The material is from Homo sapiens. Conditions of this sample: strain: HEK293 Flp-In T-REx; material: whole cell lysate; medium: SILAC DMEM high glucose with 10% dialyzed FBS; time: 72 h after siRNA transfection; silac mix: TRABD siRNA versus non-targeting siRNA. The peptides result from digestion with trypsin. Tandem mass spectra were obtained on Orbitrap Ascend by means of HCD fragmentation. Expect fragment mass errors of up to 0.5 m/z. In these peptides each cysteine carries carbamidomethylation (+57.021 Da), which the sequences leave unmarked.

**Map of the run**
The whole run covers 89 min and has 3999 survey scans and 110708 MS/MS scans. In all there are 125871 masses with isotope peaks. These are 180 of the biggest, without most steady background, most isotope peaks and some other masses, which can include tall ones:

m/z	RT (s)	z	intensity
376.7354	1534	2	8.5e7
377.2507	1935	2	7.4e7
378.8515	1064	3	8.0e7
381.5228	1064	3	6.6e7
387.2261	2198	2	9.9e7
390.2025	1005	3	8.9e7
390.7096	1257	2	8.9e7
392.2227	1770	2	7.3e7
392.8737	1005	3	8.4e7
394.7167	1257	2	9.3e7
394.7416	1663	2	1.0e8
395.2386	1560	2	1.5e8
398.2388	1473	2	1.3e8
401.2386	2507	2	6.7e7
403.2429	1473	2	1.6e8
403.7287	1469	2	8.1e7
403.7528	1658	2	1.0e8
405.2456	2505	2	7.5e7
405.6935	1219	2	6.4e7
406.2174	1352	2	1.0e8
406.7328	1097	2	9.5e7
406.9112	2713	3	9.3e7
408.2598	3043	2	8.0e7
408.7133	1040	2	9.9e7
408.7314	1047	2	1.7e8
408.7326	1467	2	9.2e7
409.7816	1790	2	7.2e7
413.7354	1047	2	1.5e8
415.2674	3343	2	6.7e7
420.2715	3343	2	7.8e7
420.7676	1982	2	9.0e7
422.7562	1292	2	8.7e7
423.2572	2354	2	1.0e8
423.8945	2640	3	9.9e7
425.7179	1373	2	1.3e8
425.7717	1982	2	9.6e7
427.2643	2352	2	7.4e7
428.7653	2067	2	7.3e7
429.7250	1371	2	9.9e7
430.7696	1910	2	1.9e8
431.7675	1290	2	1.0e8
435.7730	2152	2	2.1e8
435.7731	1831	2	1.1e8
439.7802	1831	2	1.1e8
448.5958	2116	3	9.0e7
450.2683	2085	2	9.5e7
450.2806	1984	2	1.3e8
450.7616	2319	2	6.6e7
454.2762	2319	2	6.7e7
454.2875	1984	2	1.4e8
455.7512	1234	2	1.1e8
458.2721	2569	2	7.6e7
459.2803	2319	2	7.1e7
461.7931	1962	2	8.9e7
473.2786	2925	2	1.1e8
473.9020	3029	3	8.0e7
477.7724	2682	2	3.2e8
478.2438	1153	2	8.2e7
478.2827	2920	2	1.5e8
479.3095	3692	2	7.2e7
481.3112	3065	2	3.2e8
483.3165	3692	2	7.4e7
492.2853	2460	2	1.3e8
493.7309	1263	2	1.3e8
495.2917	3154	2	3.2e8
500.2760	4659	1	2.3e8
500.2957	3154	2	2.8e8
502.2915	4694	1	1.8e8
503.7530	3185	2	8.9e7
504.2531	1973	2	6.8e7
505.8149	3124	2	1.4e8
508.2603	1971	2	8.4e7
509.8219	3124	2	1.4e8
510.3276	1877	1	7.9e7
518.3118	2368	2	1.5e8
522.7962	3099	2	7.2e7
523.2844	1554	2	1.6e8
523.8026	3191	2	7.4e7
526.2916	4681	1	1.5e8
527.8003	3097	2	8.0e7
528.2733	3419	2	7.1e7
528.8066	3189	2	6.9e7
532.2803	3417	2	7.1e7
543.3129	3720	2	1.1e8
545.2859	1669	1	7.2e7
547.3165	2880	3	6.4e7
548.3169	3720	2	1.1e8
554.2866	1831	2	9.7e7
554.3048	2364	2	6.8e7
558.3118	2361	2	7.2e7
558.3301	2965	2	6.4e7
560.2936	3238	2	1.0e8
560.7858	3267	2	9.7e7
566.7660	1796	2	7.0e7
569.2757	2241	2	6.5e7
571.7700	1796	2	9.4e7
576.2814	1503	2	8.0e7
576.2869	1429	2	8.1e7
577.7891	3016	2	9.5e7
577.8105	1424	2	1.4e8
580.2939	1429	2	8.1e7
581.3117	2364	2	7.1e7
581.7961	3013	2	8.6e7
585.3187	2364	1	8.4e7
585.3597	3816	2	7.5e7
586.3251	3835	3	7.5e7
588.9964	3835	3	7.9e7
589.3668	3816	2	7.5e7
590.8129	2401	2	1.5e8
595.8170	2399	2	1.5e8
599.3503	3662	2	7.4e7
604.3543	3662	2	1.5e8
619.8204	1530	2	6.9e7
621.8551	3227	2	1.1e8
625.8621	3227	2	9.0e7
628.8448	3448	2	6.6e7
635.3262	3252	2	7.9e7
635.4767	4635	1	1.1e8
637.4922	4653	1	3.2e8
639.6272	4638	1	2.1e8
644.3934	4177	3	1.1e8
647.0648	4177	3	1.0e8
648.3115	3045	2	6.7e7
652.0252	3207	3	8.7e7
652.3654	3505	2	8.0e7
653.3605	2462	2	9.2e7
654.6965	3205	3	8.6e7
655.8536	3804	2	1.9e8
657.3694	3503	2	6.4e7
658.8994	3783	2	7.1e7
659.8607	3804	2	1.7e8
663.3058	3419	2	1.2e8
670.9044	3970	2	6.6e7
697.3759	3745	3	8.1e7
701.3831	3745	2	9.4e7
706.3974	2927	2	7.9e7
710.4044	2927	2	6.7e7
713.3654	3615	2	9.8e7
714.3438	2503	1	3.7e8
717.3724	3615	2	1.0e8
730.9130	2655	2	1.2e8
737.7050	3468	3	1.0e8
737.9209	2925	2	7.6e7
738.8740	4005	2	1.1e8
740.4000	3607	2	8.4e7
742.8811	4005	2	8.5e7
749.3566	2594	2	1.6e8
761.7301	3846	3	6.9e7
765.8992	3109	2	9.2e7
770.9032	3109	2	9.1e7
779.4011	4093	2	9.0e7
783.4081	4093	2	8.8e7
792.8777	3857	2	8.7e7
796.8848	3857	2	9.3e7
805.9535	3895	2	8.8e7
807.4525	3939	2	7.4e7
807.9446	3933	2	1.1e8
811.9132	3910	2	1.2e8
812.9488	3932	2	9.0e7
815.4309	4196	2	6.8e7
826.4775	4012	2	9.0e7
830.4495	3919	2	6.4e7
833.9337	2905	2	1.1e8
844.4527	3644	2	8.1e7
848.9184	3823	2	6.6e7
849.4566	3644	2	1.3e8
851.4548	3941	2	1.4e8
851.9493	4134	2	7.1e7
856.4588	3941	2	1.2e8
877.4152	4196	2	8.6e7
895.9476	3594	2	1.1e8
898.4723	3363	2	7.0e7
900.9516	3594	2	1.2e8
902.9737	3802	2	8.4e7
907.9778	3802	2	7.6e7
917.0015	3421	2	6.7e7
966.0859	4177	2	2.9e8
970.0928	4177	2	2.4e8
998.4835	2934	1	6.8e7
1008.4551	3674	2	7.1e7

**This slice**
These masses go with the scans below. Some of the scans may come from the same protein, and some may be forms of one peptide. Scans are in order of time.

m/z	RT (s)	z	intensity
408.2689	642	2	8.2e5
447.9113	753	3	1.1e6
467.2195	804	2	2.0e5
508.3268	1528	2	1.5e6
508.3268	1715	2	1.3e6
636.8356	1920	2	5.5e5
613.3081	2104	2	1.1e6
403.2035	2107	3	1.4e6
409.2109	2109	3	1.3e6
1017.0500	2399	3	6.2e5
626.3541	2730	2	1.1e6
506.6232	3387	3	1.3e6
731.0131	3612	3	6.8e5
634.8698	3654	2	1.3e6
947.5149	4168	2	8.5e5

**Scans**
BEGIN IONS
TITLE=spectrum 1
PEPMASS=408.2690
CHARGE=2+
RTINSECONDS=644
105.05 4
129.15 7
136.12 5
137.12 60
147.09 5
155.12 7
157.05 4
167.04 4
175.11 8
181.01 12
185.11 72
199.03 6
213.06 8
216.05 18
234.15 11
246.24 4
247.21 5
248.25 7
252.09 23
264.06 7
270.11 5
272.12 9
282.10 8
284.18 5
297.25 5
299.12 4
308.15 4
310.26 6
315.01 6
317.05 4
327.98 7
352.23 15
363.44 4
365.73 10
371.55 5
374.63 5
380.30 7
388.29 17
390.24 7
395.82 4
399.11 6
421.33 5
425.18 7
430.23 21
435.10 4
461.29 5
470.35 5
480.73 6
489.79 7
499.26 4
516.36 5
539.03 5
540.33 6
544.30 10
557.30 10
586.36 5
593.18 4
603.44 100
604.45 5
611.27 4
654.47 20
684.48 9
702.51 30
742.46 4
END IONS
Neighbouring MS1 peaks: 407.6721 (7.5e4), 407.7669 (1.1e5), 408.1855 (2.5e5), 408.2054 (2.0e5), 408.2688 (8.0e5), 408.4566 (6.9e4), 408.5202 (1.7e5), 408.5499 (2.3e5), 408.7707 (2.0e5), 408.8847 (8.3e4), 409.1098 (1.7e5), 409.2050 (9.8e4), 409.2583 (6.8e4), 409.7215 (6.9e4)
Peptide call: LVSQK[Label:13C(6)15N(2)]PK[Label:13C(6)15N(2)]
Match confidence: firm, 99%
Source protein: Glucosidase 2 subunit beta (PRKCSH, P14314)
Peak identities:
m/z 155.12: y(1)
m/z 252.09: y(2)
m/z 388.29: y(3)
m/z 516.36: y(4)
m/z 603.44: y(5)
m/z 702.51: y(6)
m/z 213.06: b(2)
m/z 137.12: y(1)-H2O
m/z 234.15: y(2)-H2O
m/z 586.36: y(5)-NH3
m/z 684.48: y(6)-H2O
m/z 282.10: b(3)-H2O
m/z 185.11: a(2)
m/z 272.12: a(3)
m/z 604.45: y(5) isotope

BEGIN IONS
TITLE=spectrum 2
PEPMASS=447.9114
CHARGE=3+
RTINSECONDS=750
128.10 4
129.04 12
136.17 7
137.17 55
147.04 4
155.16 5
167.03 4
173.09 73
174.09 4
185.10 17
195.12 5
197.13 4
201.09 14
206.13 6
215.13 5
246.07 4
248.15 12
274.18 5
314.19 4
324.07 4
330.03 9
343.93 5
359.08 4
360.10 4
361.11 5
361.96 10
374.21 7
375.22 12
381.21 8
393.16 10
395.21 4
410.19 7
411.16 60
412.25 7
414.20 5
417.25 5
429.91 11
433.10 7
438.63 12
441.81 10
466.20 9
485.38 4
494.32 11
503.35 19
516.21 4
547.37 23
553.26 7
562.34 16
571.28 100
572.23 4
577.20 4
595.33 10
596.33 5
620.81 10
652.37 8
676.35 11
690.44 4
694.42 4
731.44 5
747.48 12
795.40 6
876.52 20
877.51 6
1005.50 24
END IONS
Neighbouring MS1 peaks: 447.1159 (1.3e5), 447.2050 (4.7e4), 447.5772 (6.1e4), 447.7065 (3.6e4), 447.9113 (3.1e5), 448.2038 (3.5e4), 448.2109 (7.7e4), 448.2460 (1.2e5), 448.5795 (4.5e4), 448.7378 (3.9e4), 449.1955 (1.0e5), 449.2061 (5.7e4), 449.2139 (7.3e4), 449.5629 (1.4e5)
Peptide call: TVK[Label:13C(6)15N(2)]EEAEK[Label:13C(6)15N(2)]PER[Label:13C(6)15N(4)]
Match confidence: firm, 99%
Source protein: Glucosidase 2 subunit beta (PRKCSH, P14314)
Peak identities:
m/z 185.10: y(1)
m/z 314.19: y(2)
m/z 411.16: y(3)
m/z 206.13: y(3) 2+
m/z 547.37: y(4)
m/z 274.18: y(4) 2+
m/z 676.35: y(5)
m/z 747.48: y(6)
m/z 374.21: y(6) 2+
m/z 876.52: y(7)
m/z 438.63: y(7) 2+
m/z 1005.50: y(8)
m/z 503.35: y(8) 2+
m/z 571.28: y(9) 2+
m/z 620.81: y(10) 2+
m/z 201.09: b(2)
m/z 595.33: b(5)
m/z 795.40: b(7)
m/z 393.16: y(3)-H2O
m/z 429.91: y(7)-H2O 2+
m/z 494.32: y(8)-H2O 2+
m/z 562.34: y(9)-H2O 2+
m/z 173.09: a(2)
m/z 466.20: b(4) or b(8) 2+
m/z 412.25: y(3) isotope
m/z 596.33: b(5) isotope
m/z 877.51: y(7) isotope

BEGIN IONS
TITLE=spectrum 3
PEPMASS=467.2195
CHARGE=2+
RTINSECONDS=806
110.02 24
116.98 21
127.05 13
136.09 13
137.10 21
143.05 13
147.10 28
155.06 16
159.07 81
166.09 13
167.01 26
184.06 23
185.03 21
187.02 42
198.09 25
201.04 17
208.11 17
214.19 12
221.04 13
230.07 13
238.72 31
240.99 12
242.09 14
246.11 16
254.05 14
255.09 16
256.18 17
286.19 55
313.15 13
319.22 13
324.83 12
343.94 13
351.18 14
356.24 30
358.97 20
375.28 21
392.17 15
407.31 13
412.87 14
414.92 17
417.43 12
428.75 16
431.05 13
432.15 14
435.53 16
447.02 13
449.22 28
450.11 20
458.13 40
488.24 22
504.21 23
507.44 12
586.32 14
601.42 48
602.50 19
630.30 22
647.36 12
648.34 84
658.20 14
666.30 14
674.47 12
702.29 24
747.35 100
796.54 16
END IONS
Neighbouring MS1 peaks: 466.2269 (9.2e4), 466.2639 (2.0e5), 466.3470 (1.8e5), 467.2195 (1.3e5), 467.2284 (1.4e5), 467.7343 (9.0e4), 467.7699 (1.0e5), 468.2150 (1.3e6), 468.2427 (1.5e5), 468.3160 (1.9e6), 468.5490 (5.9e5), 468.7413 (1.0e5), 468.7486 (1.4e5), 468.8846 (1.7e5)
Peptide call: SVVCSDTR[Label:13C(6)15N(4)]
Match confidence: firm, 99%
Source protein: STING ER exit protein (STEEP1, Q9H5V9)
Peak identities:
m/z 488.24: y(4)
m/z 648.34: y(5)
m/z 324.83: y(5) 2+
m/z 747.35: y(6)
m/z 187.02: b(2)
m/z 159.07: a(2)
m/z 286.19: y(2) or b(3)
m/z 630.30: b(6)-H2O or y(5)-H2O
m/z 458.13: prec-H2O 2+

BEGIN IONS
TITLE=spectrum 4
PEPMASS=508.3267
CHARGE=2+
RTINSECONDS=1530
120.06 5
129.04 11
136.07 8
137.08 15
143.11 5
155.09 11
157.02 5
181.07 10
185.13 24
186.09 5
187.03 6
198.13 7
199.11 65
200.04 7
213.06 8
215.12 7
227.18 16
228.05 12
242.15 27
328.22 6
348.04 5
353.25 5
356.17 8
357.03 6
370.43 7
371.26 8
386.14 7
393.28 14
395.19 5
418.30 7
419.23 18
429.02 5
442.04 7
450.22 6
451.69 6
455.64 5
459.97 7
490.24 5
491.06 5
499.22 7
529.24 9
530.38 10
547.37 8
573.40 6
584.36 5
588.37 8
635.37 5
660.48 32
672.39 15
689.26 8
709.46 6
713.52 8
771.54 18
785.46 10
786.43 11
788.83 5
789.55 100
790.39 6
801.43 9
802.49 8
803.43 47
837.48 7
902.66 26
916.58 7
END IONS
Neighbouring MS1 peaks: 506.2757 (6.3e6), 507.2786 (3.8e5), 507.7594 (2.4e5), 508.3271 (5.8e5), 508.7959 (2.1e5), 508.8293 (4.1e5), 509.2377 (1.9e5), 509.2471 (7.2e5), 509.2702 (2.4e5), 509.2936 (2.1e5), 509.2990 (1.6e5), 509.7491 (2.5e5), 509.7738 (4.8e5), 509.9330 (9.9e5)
Peptide call: LIELQAGK[Label:13C(6)15N(2)]K[Label:13C(6)15N(2)]
Match confidence: firm, 99%
Source protein: Glucosidase 2 subunit beta (PRKCSH, P14314)
Peak identities:
m/z 155.09: y(1)
m/z 419.23: y(4)
m/z 547.37: y(5)
m/z 660.48: y(6)
m/z 789.55: y(7)
m/z 902.66: y(8)
m/z 227.18: b(2)
m/z 356.17: b(3)
m/z 137.08: y(1)-H2O
m/z 530.38: y(5)-NH3
m/z 771.54: y(7)-H2O
m/z 199.11: a(2)
m/z 328.22: a(3)
m/z 790.39: y(7) isotope

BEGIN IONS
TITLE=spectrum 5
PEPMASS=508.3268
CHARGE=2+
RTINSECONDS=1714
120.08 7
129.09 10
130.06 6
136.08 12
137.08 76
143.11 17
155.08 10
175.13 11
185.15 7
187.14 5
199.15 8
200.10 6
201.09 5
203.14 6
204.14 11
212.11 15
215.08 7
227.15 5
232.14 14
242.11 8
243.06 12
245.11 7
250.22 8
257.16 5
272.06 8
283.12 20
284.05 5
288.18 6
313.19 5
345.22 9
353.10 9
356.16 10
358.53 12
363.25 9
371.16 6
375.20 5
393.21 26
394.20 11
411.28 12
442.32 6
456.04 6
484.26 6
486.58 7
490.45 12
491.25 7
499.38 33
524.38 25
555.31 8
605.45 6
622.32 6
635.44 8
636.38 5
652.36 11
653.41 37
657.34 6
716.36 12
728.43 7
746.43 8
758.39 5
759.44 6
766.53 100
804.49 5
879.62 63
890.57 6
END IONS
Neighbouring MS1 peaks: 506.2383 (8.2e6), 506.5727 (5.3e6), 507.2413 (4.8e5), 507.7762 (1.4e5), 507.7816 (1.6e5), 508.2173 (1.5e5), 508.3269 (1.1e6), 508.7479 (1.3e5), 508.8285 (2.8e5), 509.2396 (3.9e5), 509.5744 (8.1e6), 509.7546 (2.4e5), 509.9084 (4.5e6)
Peptide call: K[Label:13C(6)15N(2)]LIELQAGK[Label:13C(6)15N(2)]
Match confidence: firm, 99%
Source protein: Glucosidase 2 subunit beta (PRKCSH, P14314)
Peak identities:
m/z 155.08: y(1)
m/z 212.11: y(2)
m/z 283.12: y(3)
m/z 411.28: y(4)
m/z 524.38: y(5)
m/z 653.41: y(6)
m/z 766.53: y(7)
m/z 879.62: y(8)
m/z 250.22: b(2)
m/z 363.25: b(3)
m/z 605.45: b(5)
m/z 804.49: b(7)
m/z 137.08: y(1)-H2O
m/z 635.44: y(6)-H2O
m/z 232.14: b(2)-H2O
m/z 345.22: b(3)-H2O
m/z 499.38: prec-H2O 2+

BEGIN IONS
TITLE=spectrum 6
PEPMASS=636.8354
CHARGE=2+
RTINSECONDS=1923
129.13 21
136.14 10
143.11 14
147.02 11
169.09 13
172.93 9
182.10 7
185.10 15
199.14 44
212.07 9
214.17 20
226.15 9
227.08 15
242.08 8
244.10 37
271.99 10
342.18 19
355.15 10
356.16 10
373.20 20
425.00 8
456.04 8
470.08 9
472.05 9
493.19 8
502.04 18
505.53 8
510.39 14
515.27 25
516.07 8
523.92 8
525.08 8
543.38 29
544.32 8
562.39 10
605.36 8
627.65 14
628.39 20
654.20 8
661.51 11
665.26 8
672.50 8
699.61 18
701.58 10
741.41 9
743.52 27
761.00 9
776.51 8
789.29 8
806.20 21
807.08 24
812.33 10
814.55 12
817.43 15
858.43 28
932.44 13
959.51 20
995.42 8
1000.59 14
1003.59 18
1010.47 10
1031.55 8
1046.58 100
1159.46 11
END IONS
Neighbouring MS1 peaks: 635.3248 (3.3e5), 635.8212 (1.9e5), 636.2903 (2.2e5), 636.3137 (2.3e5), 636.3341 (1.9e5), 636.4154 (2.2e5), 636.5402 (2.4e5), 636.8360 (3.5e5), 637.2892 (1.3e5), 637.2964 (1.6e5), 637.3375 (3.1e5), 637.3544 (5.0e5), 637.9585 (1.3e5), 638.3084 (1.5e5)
Peptide call: LLSTDAEAVSTR[Label:13C(6)15N(4)]
Match confidence: firm, 99%
Source protein: Transcription initiation factor TFIID subunit 7 (TAF7, Q15545)
Peak identities:
m/z 185.10: y(1)
m/z 373.20: y(3)
m/z 543.38: y(5)
m/z 672.50: y(6)
m/z 743.52: y(7)
m/z 858.43: y(8)
m/z 959.51: y(9)
m/z 1046.58: y(10)
m/z 523.92: y(10) 2+
m/z 227.08: b(2)
m/z 199.14: a(2)
m/z 544.32: y(5) isotope

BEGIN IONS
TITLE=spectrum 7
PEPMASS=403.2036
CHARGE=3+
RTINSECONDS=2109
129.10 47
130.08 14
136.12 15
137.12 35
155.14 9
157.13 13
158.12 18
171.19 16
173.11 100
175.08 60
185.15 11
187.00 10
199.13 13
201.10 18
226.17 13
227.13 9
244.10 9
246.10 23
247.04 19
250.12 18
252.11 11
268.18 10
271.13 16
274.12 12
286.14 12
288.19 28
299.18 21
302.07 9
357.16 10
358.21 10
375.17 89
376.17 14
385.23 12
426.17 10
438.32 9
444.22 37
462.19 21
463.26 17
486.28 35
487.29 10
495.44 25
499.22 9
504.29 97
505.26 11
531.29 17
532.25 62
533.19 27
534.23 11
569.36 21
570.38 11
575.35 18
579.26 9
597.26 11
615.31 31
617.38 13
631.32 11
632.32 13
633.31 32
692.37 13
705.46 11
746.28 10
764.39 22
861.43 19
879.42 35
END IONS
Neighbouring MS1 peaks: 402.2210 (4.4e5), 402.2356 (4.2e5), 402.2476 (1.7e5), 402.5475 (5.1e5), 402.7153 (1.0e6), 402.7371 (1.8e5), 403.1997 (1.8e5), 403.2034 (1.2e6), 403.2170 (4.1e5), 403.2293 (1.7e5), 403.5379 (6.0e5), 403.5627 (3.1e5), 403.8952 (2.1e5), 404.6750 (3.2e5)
Peptide call: SLKDMEESIR
Match confidence: firm, 99%
Source protein: Glucosidase 2 subunit beta (PRKCSH, P14314)
Peak identities:
m/z 175.08: y(1)
m/z 288.19: y(2)
m/z 375.17: y(3)
m/z 504.29: y(4)
m/z 633.31: y(5)
m/z 764.39: y(6)
m/z 879.42: y(7)
m/z 201.10: b(2)
m/z 444.22: b(4)
m/z 575.35: b(5)
m/z 157.13: y(1)-H2O
m/z 158.12: y(1)-NH3
m/z 271.13: y(2)-NH3
m/z 486.28: y(4)-H2O
m/z 173.11: a(2)
m/z 376.17: y(3) isotope
m/z 505.26: y(4) isotope

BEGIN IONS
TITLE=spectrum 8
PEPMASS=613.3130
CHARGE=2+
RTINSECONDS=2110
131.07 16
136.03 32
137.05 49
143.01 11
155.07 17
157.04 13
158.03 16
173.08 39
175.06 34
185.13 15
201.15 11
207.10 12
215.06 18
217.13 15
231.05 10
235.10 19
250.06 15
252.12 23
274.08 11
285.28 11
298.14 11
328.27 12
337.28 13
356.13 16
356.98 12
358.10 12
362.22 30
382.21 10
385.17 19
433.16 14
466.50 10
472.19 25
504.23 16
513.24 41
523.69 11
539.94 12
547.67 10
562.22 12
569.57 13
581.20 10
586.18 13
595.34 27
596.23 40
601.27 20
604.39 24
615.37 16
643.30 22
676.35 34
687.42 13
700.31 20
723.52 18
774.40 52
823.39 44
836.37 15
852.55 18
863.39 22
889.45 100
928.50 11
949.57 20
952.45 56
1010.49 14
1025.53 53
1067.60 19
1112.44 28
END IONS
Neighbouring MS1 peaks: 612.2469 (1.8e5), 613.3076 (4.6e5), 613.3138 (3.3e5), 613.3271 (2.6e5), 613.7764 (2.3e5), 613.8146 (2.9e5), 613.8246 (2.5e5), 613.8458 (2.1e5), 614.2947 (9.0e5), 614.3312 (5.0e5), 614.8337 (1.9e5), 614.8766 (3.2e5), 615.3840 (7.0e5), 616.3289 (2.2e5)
Peptide call: SLK[Label:13C(6)15N(2)]DMEESIR[Label:13C(6)15N(4)]
Match confidence: firm, 99%
Source protein: Glucosidase 2 subunit beta (PRKCSH, P14314)
Peak identities:
m/z 185.13: y(1)
m/z 298.14: y(2)
m/z 385.17: y(3)
m/z 643.30: y(5)
m/z 774.40: y(6)
m/z 889.45: y(7)
m/z 1025.53: y(8)
m/z 513.24: y(8) 2+
m/z 201.15: b(2)
m/z 337.28: b(3)
m/z 928.50: b(8)
m/z 823.39: b(7)-H2O
m/z 173.08: a(2)
m/z 604.39: prec-H2O 2+

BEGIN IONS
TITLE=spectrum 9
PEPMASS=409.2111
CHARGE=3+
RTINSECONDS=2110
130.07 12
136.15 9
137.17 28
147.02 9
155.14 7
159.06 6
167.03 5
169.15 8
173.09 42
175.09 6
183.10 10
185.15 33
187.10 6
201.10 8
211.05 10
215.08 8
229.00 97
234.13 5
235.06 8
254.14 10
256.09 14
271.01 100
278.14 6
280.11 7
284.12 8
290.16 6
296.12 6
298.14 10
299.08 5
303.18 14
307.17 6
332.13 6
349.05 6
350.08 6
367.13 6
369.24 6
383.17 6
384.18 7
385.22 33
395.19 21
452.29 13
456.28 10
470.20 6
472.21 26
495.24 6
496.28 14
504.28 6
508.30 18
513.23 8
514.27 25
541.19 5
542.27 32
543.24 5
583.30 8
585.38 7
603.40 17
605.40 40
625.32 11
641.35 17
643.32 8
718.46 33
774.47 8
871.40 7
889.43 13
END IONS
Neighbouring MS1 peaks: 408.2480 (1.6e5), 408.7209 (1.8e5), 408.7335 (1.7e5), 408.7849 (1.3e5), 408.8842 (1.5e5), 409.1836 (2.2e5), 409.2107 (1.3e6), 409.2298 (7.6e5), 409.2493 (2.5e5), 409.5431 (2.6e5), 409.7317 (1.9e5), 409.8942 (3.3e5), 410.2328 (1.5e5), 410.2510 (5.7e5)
The same neutral mass as scan 8, at another charge and at about the same time. The peaks in common include that scan's b(2), y(1), y(2), y(3), y(5), y(6), y(7) and y(8) 2+.
Peptide call: SLK[Label:13C(6)15N(2)]DMEESIR[Label:13C(6)15N(4)]
Match confidence: firm, 99%
Source protein: Glucosidase 2 subunit beta (PRKCSH, P14314)
Peak identities:
m/z 185.15: y(1)
m/z 298.14: y(2)
m/z 385.22: y(3)
m/z 514.27: y(4)
m/z 643.32: y(5)
m/z 774.47: y(6)
m/z 889.43: y(7)
m/z 513.23: y(8) 2+
m/z 201.10: b(2)
m/z 169.15: b(3) 2+
m/z 452.29: b(4)
m/z 583.30: b(5)
m/z 496.28: y(4)-H2O
m/z 625.32: y(5)-H2O
m/z 871.40: y(7)-H2O
m/z 504.28: y(8)-H2O 2+
m/z 183.10: b(2)-H2O
m/z 173.09: a(2)

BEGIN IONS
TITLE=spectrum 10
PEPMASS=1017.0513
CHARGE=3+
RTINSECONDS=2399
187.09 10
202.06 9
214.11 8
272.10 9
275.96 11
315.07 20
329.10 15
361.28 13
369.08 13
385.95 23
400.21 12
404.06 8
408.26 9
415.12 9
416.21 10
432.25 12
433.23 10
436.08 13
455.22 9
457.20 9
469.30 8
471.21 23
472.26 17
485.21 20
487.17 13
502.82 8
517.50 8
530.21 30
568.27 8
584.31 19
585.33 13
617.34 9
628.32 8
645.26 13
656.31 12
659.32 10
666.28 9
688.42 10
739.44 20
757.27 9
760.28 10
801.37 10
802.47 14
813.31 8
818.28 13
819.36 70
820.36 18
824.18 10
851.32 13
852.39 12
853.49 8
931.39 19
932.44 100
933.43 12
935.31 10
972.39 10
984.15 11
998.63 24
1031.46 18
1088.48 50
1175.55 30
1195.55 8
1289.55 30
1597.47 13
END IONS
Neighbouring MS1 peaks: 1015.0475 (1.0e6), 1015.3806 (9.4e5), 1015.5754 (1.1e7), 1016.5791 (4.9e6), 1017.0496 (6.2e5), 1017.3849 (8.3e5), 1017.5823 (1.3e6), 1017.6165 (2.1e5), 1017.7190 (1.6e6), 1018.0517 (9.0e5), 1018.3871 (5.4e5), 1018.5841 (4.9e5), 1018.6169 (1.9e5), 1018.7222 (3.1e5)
Peptide call: VNDGVCDCCDGTDEYNSGVICENTCK[Label:13C(6)15N(2)]
Match confidence: firm, 99%
Source protein: Glucosidase 2 subunit beta (PRKCSH, P14314)
Peak identities:
m/z 315.07: y(2)
m/z 416.21: y(3)
m/z 530.21: y(4)
m/z 659.32: y(5)
m/z 819.36: y(6)
m/z 932.44: y(7)
m/z 1031.46: y(8)
m/z 1088.48: y(9)
m/z 1175.55: y(10)
m/z 1289.55: y(11)
m/z 214.11: b(2)
m/z 329.10: b(3)
m/z 485.21: b(5)
m/z 645.26: b(6)
m/z 760.28: b(7)
m/z 1597.47: b(14)
m/z 801.37: y(6)-H2O
m/z 369.08: b(4)-NH3
m/z 628.32: b(6)-NH3
m/z 972.39: b(17)-H2O 2+
m/z 457.20: a(5)
m/z 820.36: y(6) isotope
m/z 933.43: y(7) isotope

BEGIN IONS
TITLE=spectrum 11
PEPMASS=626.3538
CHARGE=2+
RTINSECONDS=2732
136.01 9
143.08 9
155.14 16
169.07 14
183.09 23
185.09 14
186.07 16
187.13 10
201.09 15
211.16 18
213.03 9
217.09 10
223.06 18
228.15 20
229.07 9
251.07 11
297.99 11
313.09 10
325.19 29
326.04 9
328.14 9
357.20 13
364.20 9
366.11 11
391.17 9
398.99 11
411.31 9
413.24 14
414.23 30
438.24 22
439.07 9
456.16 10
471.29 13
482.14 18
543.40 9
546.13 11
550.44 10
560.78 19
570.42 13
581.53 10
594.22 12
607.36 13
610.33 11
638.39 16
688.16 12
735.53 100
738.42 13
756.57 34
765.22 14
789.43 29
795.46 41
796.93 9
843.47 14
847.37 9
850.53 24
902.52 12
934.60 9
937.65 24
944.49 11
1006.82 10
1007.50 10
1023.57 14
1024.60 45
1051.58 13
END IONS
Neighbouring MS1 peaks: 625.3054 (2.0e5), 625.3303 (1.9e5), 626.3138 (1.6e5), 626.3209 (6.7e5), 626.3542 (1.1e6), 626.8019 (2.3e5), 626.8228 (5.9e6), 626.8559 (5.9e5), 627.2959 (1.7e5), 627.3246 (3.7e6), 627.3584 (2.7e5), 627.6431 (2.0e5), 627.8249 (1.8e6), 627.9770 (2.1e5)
Peptide call: LNSSDPSLIGLK[Label:13C(6)15N(2)]
Match confidence: firm, 99%
Source protein: Probable ATP-dependent RNA helicase DDX20 (DDX20, Q9UHI6)
Peak identities:
m/z 155.14: y(1)
m/z 325.19: y(3)
m/z 438.24: y(4)
m/z 638.39: y(6)
m/z 735.53: y(7)
m/z 850.53: y(8)
m/z 937.65: y(9)
m/z 1024.60: y(10)
m/z 228.15: b(2)
m/z 211.16: b(2)-NH3

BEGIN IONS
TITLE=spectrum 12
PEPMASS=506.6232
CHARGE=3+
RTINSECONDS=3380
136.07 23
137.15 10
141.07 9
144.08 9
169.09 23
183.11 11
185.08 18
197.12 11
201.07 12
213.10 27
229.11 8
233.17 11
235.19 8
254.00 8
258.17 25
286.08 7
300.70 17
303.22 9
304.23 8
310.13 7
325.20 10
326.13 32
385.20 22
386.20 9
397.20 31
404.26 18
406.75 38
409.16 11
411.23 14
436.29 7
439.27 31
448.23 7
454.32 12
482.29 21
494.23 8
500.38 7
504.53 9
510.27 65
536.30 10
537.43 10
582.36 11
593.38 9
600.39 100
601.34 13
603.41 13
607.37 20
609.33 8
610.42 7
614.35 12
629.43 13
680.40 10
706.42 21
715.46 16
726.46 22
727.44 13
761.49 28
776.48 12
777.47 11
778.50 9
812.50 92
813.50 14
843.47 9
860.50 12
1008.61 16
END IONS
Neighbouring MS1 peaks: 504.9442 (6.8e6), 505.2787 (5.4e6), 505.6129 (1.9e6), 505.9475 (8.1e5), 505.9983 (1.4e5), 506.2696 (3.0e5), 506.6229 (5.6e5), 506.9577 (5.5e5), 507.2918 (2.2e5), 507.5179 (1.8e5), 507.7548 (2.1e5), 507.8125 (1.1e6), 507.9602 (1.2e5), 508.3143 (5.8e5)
Peptide call: APLDIPVPDPVKEK
Match confidence: firm, 99%
Source protein: Proteasome activator complex subunit 1 (PSME1, Q06323)
Peak identities:
m/z 404.26: y(3)
m/z 600.39: y(5)
m/z 300.70: y(5) 2+
m/z 715.46: y(6)
m/z 812.50: y(7)
m/z 406.75: y(7) 2+
m/z 1008.61: y(9)
m/z 169.09: b(2)
m/z 397.20: b(4)
m/z 510.27: b(5)
m/z 607.37: b(6)
m/z 706.42: b(7)
m/z 258.17: y(2)-H2O
m/z 582.36: y(5)-H2O
m/z 141.07: a(2)
m/z 482.29: a(5)
m/z 601.34: y(5) isotope
m/z 813.50: y(7) isotope

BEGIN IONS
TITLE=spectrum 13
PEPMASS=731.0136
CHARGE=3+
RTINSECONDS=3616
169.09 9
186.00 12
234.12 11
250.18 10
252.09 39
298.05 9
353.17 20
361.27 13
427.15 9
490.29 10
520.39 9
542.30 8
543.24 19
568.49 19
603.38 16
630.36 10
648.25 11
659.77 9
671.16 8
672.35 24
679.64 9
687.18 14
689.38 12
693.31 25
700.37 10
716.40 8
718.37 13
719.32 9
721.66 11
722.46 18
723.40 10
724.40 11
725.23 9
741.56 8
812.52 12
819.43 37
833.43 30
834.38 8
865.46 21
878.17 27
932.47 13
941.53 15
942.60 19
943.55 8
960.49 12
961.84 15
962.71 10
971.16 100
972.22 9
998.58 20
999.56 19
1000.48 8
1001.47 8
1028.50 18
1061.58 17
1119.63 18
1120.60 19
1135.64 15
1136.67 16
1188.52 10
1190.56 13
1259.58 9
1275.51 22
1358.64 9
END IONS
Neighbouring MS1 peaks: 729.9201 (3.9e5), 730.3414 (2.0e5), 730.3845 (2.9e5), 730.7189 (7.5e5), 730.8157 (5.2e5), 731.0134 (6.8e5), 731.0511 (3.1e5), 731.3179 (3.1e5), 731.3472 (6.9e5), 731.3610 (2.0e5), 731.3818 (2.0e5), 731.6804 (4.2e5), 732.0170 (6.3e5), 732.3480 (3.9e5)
Peptide call: GHPDLQGQPAEEIFESVGDR[Label:13C(6)15N(4)]
Match confidence: firm, 99%
Source protein: Protein ERGIC-53 (LMAN1, P49257)
Peak identities:
m/z 543.24: y(5)
m/z 672.35: y(6)
m/z 819.43: y(7)
m/z 932.47: y(8)
m/z 1061.58: y(9)
m/z 1190.56: y(10)
m/z 1358.64: y(12)
m/z 520.39: b(5)
m/z 648.25: b(6)
m/z 353.17: b(7) 2+
m/z 833.43: b(8)
m/z 1259.58: b(12)
m/z 687.18: b(13) 2+
m/z 630.36: b(12) 2+ or b(6)-H2O
m/z 834.38: b(8) isotope

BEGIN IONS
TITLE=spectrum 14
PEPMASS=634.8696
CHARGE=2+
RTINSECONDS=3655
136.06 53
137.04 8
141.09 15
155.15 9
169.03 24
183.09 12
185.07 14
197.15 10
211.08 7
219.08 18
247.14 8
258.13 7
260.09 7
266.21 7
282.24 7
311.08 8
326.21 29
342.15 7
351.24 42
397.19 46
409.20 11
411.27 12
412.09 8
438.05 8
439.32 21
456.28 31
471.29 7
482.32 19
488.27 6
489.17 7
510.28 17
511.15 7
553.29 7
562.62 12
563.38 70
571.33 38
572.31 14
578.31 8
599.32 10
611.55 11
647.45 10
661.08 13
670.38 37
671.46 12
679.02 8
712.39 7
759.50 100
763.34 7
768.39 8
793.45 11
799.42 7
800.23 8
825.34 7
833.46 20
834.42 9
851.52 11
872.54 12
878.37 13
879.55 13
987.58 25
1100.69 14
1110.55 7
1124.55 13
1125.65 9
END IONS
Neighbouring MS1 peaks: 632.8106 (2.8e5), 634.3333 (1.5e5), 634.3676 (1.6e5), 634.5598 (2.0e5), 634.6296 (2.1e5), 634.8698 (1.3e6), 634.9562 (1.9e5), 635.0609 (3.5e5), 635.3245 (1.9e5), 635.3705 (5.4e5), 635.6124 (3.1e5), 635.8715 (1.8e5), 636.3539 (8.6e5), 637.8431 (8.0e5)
Relative to scan 12, this peptide measures about 249.12 Da lighter. Recurring here: that scan's b(2), b(4) and b(5). Shifted by that mass: that scan's y(3) to 155.15 (y(1) here), y(5) to 351.24 (y(3) here), y(7) to 563.38 (y(5) here), y(9) to 759.50 (y(7) here).
Peptide call: APLDIPVPDPVK[Label:13C(6)15N(2)]
Match confidence: firm, 99%
Source protein: Proteasome activator complex subunit 1 (PSME1, Q06323)
Peak identities:
m/z 155.15: y(1)
m/z 351.24: y(3)
m/z 563.38: y(5)
m/z 759.50: y(7)
m/z 872.54: y(8)
m/z 987.58: y(9)
m/z 1100.69: y(10)
m/z 599.32: y(11) 2+
m/z 169.03: b(2)
m/z 282.24: b(3)
m/z 397.19: b(4)
m/z 510.28: b(5)
m/z 141.09: a(2)
m/z 482.32: a(5)
m/z 511.15: b(5) isotope

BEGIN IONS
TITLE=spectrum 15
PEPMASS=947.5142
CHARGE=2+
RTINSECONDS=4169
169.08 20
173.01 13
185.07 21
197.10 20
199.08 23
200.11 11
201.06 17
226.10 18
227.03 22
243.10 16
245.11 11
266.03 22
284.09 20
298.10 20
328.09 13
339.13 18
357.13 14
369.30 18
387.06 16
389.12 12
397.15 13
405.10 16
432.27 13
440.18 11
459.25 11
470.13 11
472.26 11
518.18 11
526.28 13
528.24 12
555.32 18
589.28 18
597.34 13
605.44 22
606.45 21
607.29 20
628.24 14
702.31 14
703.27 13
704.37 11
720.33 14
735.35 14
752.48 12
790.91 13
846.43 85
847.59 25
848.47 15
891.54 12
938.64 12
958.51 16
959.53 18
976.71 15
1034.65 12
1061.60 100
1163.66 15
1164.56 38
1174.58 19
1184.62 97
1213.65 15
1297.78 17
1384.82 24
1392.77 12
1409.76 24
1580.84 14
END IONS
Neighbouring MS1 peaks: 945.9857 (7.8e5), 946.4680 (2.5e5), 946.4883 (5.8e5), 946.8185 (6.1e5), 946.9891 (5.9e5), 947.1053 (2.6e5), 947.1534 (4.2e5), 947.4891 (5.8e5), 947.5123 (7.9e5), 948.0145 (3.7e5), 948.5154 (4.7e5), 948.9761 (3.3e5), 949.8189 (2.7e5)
Peptide call: EALPVSLPQIPCLSSFK[Label:13C(6)15N(2)]
Match confidence: firm, 99%
Source protein: Probable ATP-dependent RNA helicase DDX20 (DDX20, Q9UHI6)
Peak identities:
m/z 389.12: y(3)
m/z 589.28: y(5)
m/z 846.43: y(7)
m/z 959.53: y(8)
m/z 1184.62: y(10)
m/z 1297.78: y(11)
m/z 1384.82: y(12)
m/z 1580.84: y(14)
m/z 790.91: y(14) 2+
m/z 201.06: b(2)
m/z 597.34: b(6)
m/z 284.09: y(2)-H2O
m/z 459.25: y(4)-NH3
m/z 173.01: a(2)
m/z 938.64: prec-H2O 2+

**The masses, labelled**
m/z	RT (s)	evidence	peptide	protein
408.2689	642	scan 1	LVSQK[Label:13C(6)15N(2)]PK[Label:13C(6)15N(2)]	PRKCSH
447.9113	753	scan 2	TVK[Label:13C(6)15N(2)]EEAEK[Label:13C(6)15N(2)]PER[Label:13C(6)15N(4)]	PRKCSH
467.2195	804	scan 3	SVVCSDTR[Label:13C(6)15N(4)]	STEEP1
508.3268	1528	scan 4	LIELQAGK[Label:13C(6)15N(2)]K[Label:13C(6)15N(2)]	PRKCSH
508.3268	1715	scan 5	K[Label:13C(6)15N(2)]LIELQAGK[Label:13C(6)15N(2)]	PRKCSH
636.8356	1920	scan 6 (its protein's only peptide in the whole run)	LLSTDAEAVSTR[Label:13C(6)15N(4)]	TAF7 (rests on one peptide)
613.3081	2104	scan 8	SLK[Label:13C(6)15N(2)]DMEESIR[Label:13C(6)15N(4)]	PRKCSH
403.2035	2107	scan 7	SLKDMEESIR	PRKCSH
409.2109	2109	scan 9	SLK[Label:13C(6)15N(2)]DMEESIR[Label:13C(6)15N(4)]	PRKCSH
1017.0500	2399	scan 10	VNDGVCDCCDGTDEYNSGVICENTCK[Label:13C(6)15N(2)]	PRKCSH
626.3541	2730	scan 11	LNSSDPSLIGLK[Label:13C(6)15N(2)]	DDX20
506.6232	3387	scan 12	APLDIPVPDPVKEK	PSME1
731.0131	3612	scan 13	GHPDLQGQPAEEIFESVGDR[Label:13C(6)15N(4)]	LMAN1
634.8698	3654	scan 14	APLDIPVPDPVK[Label:13C(6)15N(2)]	PSME1
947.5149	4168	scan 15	EALPVSLPQIPCLSSFK[Label:13C(6)15N(2)]	DDX20

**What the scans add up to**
- Scans 1, 2, 4, 5, 7, 8, 9 and 10: 6 peptides of Glucosidase 2 subunit beta (PRKCSH, P14314). These scans cover residues 92-117, 158-167, 178-188, 383-392 and 432-438 of its 528 residues.
- Scans 11 and 15: 2 peptides of Probable ATP-dependent RNA helicase DDX20 (DDX20, Q9UHI6). These scans cover residues 266-277 and 566-582 of its 824 residues.
- Scans 12 and 14: 2 peptides of Proteasome activator complex subunit 1 (PSME1, Q06323). These scans cover residues 59-72 of its 249 residues.